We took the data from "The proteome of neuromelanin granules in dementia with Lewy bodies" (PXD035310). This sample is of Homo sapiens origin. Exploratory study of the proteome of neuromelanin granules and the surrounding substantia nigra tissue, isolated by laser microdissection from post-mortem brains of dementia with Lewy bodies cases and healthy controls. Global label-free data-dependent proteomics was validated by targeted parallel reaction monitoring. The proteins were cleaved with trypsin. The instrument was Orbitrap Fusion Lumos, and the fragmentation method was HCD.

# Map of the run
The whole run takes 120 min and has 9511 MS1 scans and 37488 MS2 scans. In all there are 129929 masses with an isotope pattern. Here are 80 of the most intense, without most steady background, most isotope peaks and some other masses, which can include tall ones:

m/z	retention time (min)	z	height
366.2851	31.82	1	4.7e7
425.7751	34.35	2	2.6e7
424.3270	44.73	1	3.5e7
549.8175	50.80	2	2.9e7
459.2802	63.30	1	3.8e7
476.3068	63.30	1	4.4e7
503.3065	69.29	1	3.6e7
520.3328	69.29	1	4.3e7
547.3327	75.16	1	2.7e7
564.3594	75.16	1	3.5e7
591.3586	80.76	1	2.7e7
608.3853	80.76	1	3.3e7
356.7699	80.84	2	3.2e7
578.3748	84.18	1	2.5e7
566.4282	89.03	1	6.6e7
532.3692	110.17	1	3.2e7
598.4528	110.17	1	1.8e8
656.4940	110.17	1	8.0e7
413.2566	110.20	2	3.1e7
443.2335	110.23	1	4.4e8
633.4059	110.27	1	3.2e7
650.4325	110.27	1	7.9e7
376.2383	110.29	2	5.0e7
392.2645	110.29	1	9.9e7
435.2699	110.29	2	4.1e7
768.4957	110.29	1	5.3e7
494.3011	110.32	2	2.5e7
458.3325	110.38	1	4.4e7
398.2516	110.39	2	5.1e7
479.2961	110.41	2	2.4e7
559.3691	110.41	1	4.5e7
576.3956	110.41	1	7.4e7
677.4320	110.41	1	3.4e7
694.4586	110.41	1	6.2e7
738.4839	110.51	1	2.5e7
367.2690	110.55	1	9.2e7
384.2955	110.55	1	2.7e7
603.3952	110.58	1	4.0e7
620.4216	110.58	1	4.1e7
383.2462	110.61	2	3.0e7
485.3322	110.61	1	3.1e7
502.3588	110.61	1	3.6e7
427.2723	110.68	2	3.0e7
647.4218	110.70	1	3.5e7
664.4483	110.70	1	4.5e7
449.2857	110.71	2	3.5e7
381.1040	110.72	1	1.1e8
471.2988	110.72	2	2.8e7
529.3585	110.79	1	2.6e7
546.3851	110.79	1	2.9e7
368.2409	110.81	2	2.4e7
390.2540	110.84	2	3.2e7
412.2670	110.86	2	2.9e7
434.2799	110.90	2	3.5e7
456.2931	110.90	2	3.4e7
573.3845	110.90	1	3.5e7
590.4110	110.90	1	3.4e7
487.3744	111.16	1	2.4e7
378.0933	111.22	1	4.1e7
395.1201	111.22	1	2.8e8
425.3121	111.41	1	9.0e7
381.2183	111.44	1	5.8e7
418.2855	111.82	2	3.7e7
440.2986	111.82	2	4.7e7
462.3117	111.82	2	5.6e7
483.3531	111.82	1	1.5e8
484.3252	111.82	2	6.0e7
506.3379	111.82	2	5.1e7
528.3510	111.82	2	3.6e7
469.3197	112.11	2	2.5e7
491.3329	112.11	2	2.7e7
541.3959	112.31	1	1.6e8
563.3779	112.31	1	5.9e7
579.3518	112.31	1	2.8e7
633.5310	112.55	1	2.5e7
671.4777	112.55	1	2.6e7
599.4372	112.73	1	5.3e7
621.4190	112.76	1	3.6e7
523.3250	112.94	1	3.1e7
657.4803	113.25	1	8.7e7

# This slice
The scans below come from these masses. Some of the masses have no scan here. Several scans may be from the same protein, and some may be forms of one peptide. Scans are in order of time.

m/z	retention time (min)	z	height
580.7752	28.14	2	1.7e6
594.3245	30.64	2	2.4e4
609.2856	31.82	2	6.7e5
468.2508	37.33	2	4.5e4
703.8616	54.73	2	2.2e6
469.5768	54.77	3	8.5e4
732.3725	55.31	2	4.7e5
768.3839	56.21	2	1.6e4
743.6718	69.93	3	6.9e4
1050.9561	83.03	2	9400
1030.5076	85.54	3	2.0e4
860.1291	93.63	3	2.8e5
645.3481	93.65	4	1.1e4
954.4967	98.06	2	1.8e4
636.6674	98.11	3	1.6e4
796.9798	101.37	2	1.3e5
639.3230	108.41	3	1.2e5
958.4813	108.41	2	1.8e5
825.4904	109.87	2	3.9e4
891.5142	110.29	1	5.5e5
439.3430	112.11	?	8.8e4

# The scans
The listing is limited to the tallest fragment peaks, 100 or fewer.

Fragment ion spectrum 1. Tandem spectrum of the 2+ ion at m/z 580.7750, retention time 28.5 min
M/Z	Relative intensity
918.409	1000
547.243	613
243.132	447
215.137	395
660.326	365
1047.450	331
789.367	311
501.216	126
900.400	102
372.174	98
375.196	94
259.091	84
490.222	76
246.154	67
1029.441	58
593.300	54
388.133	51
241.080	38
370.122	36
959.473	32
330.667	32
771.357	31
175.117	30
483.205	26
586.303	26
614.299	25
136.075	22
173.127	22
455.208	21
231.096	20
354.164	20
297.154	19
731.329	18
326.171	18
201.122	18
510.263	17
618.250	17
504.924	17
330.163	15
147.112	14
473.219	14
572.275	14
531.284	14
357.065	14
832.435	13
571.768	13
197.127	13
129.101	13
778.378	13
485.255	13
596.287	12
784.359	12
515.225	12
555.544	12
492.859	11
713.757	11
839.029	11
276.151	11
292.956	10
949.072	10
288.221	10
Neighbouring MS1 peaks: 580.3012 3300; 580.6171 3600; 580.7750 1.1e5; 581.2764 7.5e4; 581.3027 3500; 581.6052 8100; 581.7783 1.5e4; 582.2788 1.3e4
Peak assignments:
y1: 175.117
a2: 215.137
int. EE-CO: 231.096
int. EE-H2O: 241.080
b2: 243.132
y2: 246.154
int. EE: 259.091
y6++: 330.667
b3-H2O: 354.164
int. EEE-H2O: 370.122
b3: 372.174
y3: 375.196
int. EEE: 388.133
a4: 473.219
b4-H2O: 483.205
y4: 490.222
b4: 501.216
y9-H2O++: 515.225
y5: 547.243
precursor-H2O++: 571.768
precursor-H2O++ M+1: 572.275
a5: 586.303
b5-H2O: 596.287
b5: 614.299
y6: 660.326
y7-H2O: 771.357
y7: 789.367
y8-H2O: 900.400
y8: 918.409
y9-H2O: 1029.441
y9: 1047.450
Possible sequences:
  IEEELGDEAR	0.99

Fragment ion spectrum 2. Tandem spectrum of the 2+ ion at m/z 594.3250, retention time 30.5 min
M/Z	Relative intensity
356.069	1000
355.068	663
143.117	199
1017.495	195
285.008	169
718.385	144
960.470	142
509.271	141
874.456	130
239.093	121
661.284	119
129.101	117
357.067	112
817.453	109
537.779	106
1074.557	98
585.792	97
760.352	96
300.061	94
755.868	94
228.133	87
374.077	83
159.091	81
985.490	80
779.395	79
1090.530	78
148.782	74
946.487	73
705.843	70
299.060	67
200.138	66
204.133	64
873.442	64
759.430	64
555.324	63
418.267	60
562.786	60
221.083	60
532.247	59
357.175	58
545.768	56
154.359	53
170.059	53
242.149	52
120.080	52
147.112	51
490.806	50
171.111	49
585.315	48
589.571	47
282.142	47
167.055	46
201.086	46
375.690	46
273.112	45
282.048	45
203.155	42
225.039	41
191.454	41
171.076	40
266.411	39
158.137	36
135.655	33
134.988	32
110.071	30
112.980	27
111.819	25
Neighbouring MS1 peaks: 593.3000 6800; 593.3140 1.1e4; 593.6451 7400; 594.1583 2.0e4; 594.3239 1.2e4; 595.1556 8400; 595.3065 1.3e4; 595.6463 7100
Peak assignments:
immonium H: 110.071
y1-H2O: 129.101
a2: 143.117
y1: 147.112
b2: 171.111
b3: 242.149
y8++: 509.271
y9++: 537.779
y4: 555.324
precursor-H2O++: 585.315
y5: 718.385
y6: 817.453
y7: 946.487
y9: 1074.557
Possible sequences:
  LGAEVYH[Carbamidomethyl]TLK	0.50

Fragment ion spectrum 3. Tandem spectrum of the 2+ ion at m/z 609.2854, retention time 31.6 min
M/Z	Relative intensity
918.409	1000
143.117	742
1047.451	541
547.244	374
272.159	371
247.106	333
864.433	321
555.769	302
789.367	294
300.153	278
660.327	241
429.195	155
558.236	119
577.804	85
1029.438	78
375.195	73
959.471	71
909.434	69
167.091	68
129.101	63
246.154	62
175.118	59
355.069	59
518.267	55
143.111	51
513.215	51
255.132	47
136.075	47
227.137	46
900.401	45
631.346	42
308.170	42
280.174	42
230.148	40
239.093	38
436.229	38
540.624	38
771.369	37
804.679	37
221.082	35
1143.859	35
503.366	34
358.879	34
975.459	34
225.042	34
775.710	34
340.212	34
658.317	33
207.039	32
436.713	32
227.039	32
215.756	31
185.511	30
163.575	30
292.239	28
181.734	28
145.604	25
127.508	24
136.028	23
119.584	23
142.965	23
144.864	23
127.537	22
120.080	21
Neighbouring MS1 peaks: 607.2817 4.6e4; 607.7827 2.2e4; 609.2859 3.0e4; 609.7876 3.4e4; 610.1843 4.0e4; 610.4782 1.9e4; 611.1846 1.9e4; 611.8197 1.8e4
Against scan 1, the neutral mass is about 57.02 Da heavier. Shared peaks include scan 1's y1, y2, y3, y5, y6, y7, y8 and y9. Shifted by that mass: that scan's b2 to 300.153, b3 to 429.195, b4 to 558.236.
Peak assignments:
a1: 143.117
y1: 175.118
y2: 246.154
a2: 272.159
b2: 300.153
y3: 375.195
b3: 429.195
y5: 547.244
b4: 558.236
y6: 660.327
y7: 789.367
y8-H2O: 900.401
y8: 918.409
y9-H2O: 1029.438
y9: 1047.451
Possible sequences:
  [Carbamidomethyl]-IEEELGDEAR	0.85

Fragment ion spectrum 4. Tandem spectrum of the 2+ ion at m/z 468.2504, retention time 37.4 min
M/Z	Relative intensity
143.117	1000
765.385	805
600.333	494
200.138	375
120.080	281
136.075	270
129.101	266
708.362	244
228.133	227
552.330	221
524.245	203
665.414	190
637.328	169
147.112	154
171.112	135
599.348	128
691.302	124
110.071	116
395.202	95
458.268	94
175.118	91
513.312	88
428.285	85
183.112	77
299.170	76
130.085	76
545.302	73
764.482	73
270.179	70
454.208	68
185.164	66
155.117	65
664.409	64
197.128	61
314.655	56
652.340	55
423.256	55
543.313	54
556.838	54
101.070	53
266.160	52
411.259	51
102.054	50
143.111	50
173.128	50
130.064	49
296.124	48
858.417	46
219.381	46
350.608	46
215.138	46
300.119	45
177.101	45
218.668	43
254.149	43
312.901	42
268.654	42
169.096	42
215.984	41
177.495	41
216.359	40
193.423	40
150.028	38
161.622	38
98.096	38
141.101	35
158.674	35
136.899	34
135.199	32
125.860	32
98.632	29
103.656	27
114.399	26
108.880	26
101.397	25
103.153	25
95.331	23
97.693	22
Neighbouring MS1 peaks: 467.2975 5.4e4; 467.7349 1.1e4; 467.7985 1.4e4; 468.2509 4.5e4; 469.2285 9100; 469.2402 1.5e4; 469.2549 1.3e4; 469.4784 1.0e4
Peak assignments:
immonium E: 102.054
immonium Y: 136.075
a1: 143.117
b1: 171.112
y1: 175.118
a2: 200.138
b2: 228.133
b3: 299.170
y3: 395.202
y4: 524.245
y5: 637.328
y6: 708.362
y7: 765.385
Possible sequences:
  [Carbamidomethyl]-IGALEGYR	0.85

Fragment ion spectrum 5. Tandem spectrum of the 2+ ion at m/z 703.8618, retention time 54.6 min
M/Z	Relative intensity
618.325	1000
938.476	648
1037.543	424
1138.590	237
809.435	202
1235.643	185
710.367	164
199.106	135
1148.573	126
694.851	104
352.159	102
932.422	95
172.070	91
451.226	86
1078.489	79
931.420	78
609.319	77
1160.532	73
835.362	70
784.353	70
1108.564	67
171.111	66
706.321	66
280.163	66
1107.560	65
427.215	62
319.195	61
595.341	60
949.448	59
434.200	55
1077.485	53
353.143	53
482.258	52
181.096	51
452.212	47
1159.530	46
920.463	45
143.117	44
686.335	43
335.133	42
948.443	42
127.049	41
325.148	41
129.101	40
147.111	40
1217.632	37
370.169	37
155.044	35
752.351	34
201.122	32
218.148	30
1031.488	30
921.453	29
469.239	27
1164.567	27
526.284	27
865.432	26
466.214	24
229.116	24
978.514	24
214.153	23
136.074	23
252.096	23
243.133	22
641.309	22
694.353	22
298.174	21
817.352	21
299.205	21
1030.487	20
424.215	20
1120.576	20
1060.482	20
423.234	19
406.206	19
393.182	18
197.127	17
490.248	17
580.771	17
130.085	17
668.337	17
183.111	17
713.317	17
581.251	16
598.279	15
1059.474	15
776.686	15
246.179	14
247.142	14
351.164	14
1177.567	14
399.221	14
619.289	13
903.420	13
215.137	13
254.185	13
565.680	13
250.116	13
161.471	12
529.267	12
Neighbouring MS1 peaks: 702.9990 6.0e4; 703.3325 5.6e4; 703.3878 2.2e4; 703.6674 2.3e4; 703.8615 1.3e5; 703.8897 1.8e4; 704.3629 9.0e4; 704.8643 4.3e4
Peak assignments:
y1-H2O: 129.101
y1-NH3: 130.085
immonium Y: 136.074
y1: 147.111
b2-NH3: 155.044
int. PT-CO: 171.111
b2: 172.070
int. PT-H2O: 181.096
int. PT: 199.106
y2-NH3: 201.122
y2: 218.148
int. VE: 229.116
b3-NH3: 252.096
int. PTV-H2O: 280.163
int. PTV: 298.174
y3: 319.195
b4-H2O: 352.159
b4-NH3: 353.143
b4: 370.169
int. PTVE: 427.215
b5-H2O: 451.226
b5-NH3: 452.212
b5: 469.239
y4: 482.258
int. PTVEV: 526.284
b6-NH3: 581.251
y5: 595.341
b6: 598.279
y11-H2O++: 609.319
y11++: 618.325
int. PTVEVD: 641.309
precursor-H2O++: 694.851
y6: 710.367
y7: 809.435
y8-H2O: 920.463
y8-NH3: 921.453
y8: 938.476
y9: 1037.543
y10-H2O: 1120.576
y10: 1138.590
y11-H2O: 1217.632
y11: 1235.643
Possible sequences:
  GNPTVEVDLYTAK	0.99

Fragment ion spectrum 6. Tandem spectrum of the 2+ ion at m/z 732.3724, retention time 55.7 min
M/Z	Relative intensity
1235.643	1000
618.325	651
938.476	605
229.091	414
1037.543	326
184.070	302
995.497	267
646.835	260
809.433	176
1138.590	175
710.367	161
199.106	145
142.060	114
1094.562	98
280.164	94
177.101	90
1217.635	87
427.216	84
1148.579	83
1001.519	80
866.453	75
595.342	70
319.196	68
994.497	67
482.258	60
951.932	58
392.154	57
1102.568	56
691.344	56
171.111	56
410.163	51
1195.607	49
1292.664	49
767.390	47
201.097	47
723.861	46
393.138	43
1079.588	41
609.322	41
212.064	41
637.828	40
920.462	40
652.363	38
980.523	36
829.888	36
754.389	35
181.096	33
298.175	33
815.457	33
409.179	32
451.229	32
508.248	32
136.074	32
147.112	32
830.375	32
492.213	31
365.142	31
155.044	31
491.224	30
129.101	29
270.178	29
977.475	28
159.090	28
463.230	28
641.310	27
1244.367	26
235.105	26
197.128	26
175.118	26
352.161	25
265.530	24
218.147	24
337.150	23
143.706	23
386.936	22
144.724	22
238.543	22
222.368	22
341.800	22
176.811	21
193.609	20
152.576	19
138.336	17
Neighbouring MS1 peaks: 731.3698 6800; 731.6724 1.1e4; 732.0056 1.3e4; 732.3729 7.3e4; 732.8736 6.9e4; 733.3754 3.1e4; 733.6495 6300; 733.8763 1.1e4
Against scan 5, the neutral mass is about 57.02 Da heavier. Shared peaks include scan 5's y5, y6, y7, y8, y9, y10, y11 and y11++. Moved by the same mass: scan 5's b2 to 229.091.
Peak assignments:
y1-H2O: 129.101
immonium Y: 136.074
y1: 147.112
int. PT-CO: 171.111
int. PT-H2O: 181.096
int. PT: 199.106
a2: 201.097
b2-NH3: 212.064
y2: 218.147
b2: 229.091
int. PTV-H2O: 280.164
int. PTV: 298.175
y3: 319.196
b4-H2O: 409.179
b4-NH3: 410.163
int. PTVE: 427.216
y4: 482.258
b5-H2O: 508.248
y5: 595.342
y11-H2O++: 609.322
y11++: 618.325
int. PTVEVD: 641.310
y6: 710.367
precursor-NH3++: 723.861
y7: 809.433
y8-H2O: 920.462
y8: 938.476
y9: 1037.543
y10: 1138.590
y11-H2O: 1217.635
y11: 1235.643
Possible sequences:
  [Carbamidomethyl]-GNPTVEVDLYTAK	0.75

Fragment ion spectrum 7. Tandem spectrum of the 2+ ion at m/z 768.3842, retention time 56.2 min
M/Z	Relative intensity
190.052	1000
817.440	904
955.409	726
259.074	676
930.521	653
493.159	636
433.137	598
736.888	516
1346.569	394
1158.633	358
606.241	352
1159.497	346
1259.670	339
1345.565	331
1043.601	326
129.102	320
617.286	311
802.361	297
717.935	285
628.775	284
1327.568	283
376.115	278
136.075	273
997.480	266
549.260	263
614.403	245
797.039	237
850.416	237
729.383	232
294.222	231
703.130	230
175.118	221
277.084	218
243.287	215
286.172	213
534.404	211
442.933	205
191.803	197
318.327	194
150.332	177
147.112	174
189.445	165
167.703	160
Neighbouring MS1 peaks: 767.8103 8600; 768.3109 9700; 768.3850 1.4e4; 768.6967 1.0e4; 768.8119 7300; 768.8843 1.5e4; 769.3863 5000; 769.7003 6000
Peak assignments:
y1-H2O: 129.102
y1: 147.112
b2-H2O: 259.074
b2: 277.084
b4: 493.159
b5: 606.241
y7: 817.440
y8: 930.521
y9: 1043.601
y10: 1158.633
y11: 1259.670
Possible sequences:
  [Acetyl]-SM[Oxidation]TDLLNAEDIKK	0.99

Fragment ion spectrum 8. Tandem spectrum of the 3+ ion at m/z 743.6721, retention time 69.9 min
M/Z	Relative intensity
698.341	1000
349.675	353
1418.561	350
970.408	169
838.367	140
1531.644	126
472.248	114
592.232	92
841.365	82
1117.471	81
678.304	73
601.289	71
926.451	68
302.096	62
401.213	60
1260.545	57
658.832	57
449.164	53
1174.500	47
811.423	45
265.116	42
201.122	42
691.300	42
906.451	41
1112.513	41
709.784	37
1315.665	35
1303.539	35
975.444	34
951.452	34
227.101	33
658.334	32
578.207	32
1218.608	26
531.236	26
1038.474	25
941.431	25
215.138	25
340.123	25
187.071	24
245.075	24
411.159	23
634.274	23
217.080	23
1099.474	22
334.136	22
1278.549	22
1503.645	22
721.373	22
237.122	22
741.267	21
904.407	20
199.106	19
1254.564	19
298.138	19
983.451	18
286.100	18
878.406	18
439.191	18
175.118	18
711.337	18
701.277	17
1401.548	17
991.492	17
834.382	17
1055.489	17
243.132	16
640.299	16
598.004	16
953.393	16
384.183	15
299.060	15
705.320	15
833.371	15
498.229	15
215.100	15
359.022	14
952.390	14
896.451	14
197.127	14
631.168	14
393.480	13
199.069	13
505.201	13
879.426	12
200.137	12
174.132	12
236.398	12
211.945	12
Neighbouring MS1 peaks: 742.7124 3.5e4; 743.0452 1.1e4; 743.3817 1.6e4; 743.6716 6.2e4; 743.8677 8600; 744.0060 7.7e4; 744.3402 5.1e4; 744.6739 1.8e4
Peak assignments:
y1: 175.118
int. GE: 187.071
int. PE-CO: 199.106
int. ED-CO: 217.080
int. PE: 227.101
int. ED: 245.075
int. PEA: 298.138
int. EDG: 302.096
int. EFG: 334.136
y6++: 349.675
y3-NH3: 384.183
y3: 401.213
int. FGED: 449.164
y4: 472.248
b5: 531.236
y5: 601.289
b6: 678.304
y6: 698.341
b12-NH3++: 701.277
b12++: 709.784
y7: 811.423
b7: 841.365
y8: 926.451
b8-H2O: 952.390
b8-H2O M+1: 953.393
b8: 970.408
y9-NH3: 1038.474
y9: 1055.489
b9-H2O: 1099.474
y10: 1112.513
b9: 1117.471
b10: 1174.500
b11: 1303.539
b12-NH3: 1401.548
b12: 1418.561
a13: 1503.645
b13: 1531.644
Possible sequences:
  KEDGTFYEFGEDIPEAPER	0.99

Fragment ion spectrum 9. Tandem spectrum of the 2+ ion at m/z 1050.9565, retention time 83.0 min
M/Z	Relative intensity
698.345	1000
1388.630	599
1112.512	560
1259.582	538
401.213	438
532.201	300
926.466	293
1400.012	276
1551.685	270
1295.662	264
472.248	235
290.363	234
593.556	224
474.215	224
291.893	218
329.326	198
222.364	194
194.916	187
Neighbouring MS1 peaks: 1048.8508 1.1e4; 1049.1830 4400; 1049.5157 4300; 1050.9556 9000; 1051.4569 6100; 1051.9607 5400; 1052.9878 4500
Compared with scan 8, the neutral mass is about 128.10 Da lighter. Recurring here: scan 8's y3, y4, y6, y8 and y10.
Peak assignments:
y3: 401.213
y4: 472.248
b5-H2O: 532.201
y6: 698.345
y8: 926.466
y10: 1112.512
y11: 1259.582
y12: 1388.630
y13: 1551.685
Possible sequences:
  EDGTFYEFGEDIPEAPER	0.90

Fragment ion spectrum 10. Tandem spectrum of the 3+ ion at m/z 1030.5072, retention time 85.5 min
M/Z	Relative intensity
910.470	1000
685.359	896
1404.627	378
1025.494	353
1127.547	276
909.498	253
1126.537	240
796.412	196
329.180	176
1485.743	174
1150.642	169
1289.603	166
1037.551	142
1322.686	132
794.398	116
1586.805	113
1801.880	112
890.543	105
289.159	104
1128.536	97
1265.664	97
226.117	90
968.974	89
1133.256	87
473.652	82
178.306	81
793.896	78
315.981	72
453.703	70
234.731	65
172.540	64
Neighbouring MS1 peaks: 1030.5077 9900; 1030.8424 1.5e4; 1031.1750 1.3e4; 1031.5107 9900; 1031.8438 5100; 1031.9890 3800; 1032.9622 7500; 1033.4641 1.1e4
Peak assignments:
int. PQ: 226.117
y3: 289.159
b3: 329.180
y7: 685.359
b14++: 793.896
b14++ M+1: 794.398
b7: 796.412
b8: 909.498
y9: 910.470
y10: 1025.494
b9: 1037.551
y11: 1126.537
y11 M+1: 1127.547
b10: 1150.642
b11: 1265.664
y12: 1289.603
b12: 1322.686
y13: 1404.627
b13: 1485.743
b14: 1586.805
Possible sequences:
  KAEPQELLQLDGYTVDYTDPQPGLEGGR	0.99

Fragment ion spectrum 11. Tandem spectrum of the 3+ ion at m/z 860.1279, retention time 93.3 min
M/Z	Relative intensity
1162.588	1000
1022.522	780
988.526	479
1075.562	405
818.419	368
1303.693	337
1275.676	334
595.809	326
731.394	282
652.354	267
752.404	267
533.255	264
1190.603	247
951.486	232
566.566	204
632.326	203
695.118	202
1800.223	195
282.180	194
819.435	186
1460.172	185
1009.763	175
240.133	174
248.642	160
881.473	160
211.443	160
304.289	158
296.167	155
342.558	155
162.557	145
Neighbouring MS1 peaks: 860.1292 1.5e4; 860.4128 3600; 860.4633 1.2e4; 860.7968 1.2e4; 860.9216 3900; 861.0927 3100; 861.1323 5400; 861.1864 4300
Peak assignments:
int. APA: 240.133
int. IAP: 282.180
y4: 533.255
b12++: 595.809
y5: 632.326
b13++: 652.354
y6: 731.394
b15++: 752.404
y7: 818.419
b9: 951.486
y9: 988.526
b10: 1022.522
y10: 1075.562
y11: 1162.588
b12: 1190.603
y12: 1275.676
b13: 1303.693
Possible sequences:
  AVDHINSTIAPALISSGLSVVEQEK	0.90

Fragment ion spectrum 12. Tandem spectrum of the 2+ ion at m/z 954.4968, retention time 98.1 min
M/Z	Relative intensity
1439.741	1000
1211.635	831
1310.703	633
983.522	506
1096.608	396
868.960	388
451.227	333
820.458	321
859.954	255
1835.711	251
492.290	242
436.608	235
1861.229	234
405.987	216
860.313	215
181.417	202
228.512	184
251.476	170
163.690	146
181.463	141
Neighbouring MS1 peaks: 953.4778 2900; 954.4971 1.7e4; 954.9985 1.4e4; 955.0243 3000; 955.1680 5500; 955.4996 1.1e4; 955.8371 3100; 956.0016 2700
Against scan 5, the neutral mass is about 501.27 Da heavier. Moved by the same mass: that scan's y3 to 820.458 (y7 here), y4 to 983.522 (y8 here), y5 to 1096.608 (y9 here), y6 to 1211.635 (y10 here), y7 to 1310.703 (y11 here).
Peak assignments:
b5-H2O: 451.227
y4: 492.290
y7: 820.458
y15-H2O++: 859.954
y15++: 868.960
y8: 983.522
y9: 1096.608
y10: 1211.635
y11: 1310.703
y12: 1439.741
Possible sequences:
  GNPTVEVDLYTAK[Formyl]GLFR	0.85
  GNPTVEVDLYT[Formyl]AKGLFR	0.05

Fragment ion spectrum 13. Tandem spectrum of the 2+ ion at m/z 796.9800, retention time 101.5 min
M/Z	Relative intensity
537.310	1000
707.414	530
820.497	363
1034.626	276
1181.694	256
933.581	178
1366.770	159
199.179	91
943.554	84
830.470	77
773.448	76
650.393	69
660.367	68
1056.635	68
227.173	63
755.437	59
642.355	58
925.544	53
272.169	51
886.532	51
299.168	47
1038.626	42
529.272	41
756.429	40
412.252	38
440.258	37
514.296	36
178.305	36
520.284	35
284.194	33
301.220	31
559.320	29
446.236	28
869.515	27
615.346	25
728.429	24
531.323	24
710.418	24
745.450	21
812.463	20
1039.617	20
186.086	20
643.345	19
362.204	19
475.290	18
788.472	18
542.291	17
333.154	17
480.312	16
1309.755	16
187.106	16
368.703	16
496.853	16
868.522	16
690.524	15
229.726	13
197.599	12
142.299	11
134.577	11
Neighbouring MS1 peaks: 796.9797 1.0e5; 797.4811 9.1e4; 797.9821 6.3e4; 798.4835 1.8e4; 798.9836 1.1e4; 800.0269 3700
Peak assignments:
int. GQ: 186.086
a2: 199.179
b2: 227.173
y2: 272.169
b3: 284.194
int. LGQ: 299.168
int. GQF: 333.154
int. FTL: 362.204
b4: 412.252
y4: 440.258
int. LGQF: 446.236
int. FTLI: 475.290
y5-NH3: 520.284
a5: 531.323
y5: 537.310
b5-NH3: 542.291
b5: 559.320
b6-H2O: 642.355
b6-NH3: 643.345
y6: 650.393
b6: 660.367
y7: 707.414
a7: 745.450
b7-H2O: 755.437
b7-NH3: 756.429
b7: 773.448
y8: 820.497
b8-H2O: 868.522
b8: 886.532
b9-H2O: 925.544
y9: 933.581
b9: 943.554
y10: 1034.626
b10-H2O: 1038.626
b10-NH3: 1039.617
b10: 1056.635
y11: 1181.694
y12: 1309.755
y13: 1366.770
Possible sequences:
  LLGQFTLIGIPPAPR	0.99

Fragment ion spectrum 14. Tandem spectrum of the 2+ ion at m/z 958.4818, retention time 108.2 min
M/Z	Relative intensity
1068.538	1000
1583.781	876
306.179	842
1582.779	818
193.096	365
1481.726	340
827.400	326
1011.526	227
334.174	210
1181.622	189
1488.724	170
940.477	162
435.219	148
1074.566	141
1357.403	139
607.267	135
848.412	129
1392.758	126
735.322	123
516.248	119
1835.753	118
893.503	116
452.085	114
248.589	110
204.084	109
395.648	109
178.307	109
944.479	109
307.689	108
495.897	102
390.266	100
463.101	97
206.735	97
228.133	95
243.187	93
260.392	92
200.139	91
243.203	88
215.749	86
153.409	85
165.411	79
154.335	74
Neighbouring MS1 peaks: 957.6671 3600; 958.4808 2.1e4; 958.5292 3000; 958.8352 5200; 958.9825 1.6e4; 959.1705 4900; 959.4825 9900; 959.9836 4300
Peak assignments:
a1: 193.096
a2: 306.179
b2: 334.174
b3: 435.219
b5: 607.267
b6: 735.322
y6: 827.400
b7: 848.412
y7: 940.477
y8: 1011.526
y9: 1068.538
y10: 1181.622
y13: 1481.726
y14: 1582.779
y14 M+1: 1583.781
Possible sequences:
  [Carbamidomethyl]-YITGDQLGALYQDFVR	0.70

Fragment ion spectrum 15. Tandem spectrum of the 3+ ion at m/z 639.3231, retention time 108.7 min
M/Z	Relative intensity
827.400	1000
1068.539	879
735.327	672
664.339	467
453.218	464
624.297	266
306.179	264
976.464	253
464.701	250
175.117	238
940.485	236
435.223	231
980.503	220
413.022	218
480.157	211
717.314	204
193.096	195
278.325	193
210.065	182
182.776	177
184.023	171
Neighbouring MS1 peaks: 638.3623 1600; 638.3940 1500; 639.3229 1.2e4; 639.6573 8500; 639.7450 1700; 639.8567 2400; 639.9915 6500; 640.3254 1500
Peak assignments:
y1: 175.117
a1: 193.096
a2: 306.179
b3: 435.223
y5: 664.339
b6-H2O: 717.314
b6: 735.327
y6: 827.400
y7: 940.485
b9: 976.464
y9: 1068.539
Possible sequences:
  [Carbamidomethyl]-YITGDQLGALYQDFVR	0.35

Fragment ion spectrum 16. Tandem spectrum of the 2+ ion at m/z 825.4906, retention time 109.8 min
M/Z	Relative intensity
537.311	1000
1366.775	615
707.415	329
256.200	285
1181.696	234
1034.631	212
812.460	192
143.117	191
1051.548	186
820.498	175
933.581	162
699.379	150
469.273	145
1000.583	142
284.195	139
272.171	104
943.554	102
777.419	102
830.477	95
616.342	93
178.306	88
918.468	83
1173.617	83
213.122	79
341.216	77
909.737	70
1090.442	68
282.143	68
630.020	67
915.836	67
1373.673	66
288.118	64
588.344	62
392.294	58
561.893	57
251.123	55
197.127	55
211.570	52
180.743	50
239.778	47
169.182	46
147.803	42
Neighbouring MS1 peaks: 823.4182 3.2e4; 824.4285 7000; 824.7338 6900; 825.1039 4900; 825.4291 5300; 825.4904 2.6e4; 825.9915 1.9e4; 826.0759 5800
Compared with scan 13, this peptide measures about 57.02 Da heavier. Shared peaks include that scan's y2, y5, y7, y8, y9, y10, y11 and y13. Moved by the same mass: scan 13's b2 to 284.195, b3 to 341.216, b4 to 469.273, b5 to 616.342, b7 to 830.477.
Peak assignments:
a1: 143.117
a2: 256.200
y2: 272.171
b2: 284.195
b3: 341.216
b4: 469.273
y5: 537.311
a5: 588.344
b5: 616.342
b6-H2O: 699.379
y7: 707.415
b7-H2O: 812.460
y8: 820.498
b7: 830.477
y9: 933.581
b8: 943.554
b9: 1000.583
y10: 1034.631
y11: 1181.696
y13: 1366.775
Possible sequences:
  [Carbamidomethyl]-LLGQFTLIGIPPAPR	0.60

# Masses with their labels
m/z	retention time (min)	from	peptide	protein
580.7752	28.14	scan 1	IEEELGDEAR	ENO2
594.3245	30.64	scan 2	LGAEVYH[Carbamidomethyl]TLK (uncertain)	ENO2, if the peptide is right
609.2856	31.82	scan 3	[Carbamidomethyl]-IEEELGDEAR	ENO2
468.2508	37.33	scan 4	[Carbamidomethyl]-IGALEGYR	NARS1
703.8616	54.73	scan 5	GNPTVEVDLYTAK	ENO2
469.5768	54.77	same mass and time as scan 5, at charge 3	GNPTVEVDLYTAK	ENO2
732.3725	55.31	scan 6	[Carbamidomethyl]-GNPTVEVDLYTAK (uncertain)	ENO2, if the peptide is right
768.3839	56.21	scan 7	[Acetyl]-SM[Oxidation]TDLLNAEDIKK	PVALB
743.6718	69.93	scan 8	KEDGTFYEFGEDIPEAPER	NARS1
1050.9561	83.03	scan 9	EDGTFYEFGEDIPEAPER	NARS1
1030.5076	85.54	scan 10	KAEPQELLQLDGYTVDYTDPQPGLEGGR	CADPS
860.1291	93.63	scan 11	AVDHINSTIAPALISSGLSVVEQEK	ENO2
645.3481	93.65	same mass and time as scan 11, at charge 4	AVDHINSTIAPALISSGLSVVEQEK	ENO2
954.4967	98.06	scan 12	GNPTVEVDLYTAK[Formyl]GLFR (site uncertain)	ENO2
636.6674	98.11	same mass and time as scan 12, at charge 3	GNPTVEVDLYTAK[Formyl]GLFR (site uncertain)	ENO2
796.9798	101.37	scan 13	LLGQFTLIGIPPAPR	HSPA9
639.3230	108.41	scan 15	[Carbamidomethyl]-YITGDQLGALYQDFVR (only a guess)	ENO2, if the peptide is right
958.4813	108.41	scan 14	[Carbamidomethyl]-YITGDQLGALYQDFVR (uncertain)	ENO2, if the peptide is right
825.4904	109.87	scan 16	[Carbamidomethyl]-LLGQFTLIGIPPAPR (uncertain)	HSPA9, if the peptide is right
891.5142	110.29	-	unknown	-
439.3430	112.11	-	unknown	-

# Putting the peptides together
- Scans 1, 3, 5, 11 and 12: 4 peptides of Gamma-enolase (ENO2, P09104). These scans cover residues 16-32, 65-89 and 413-422 of its 434 residues. Scans 2, 6, 14 and 15 may belong here too.
- Scans 4, 8 and 9: 3 peptides of Asparagine--tRNA ligase, cytoplasmic (NARS1, O43776). These scans cover residues 117-124 and 407-425 of its 548 residues.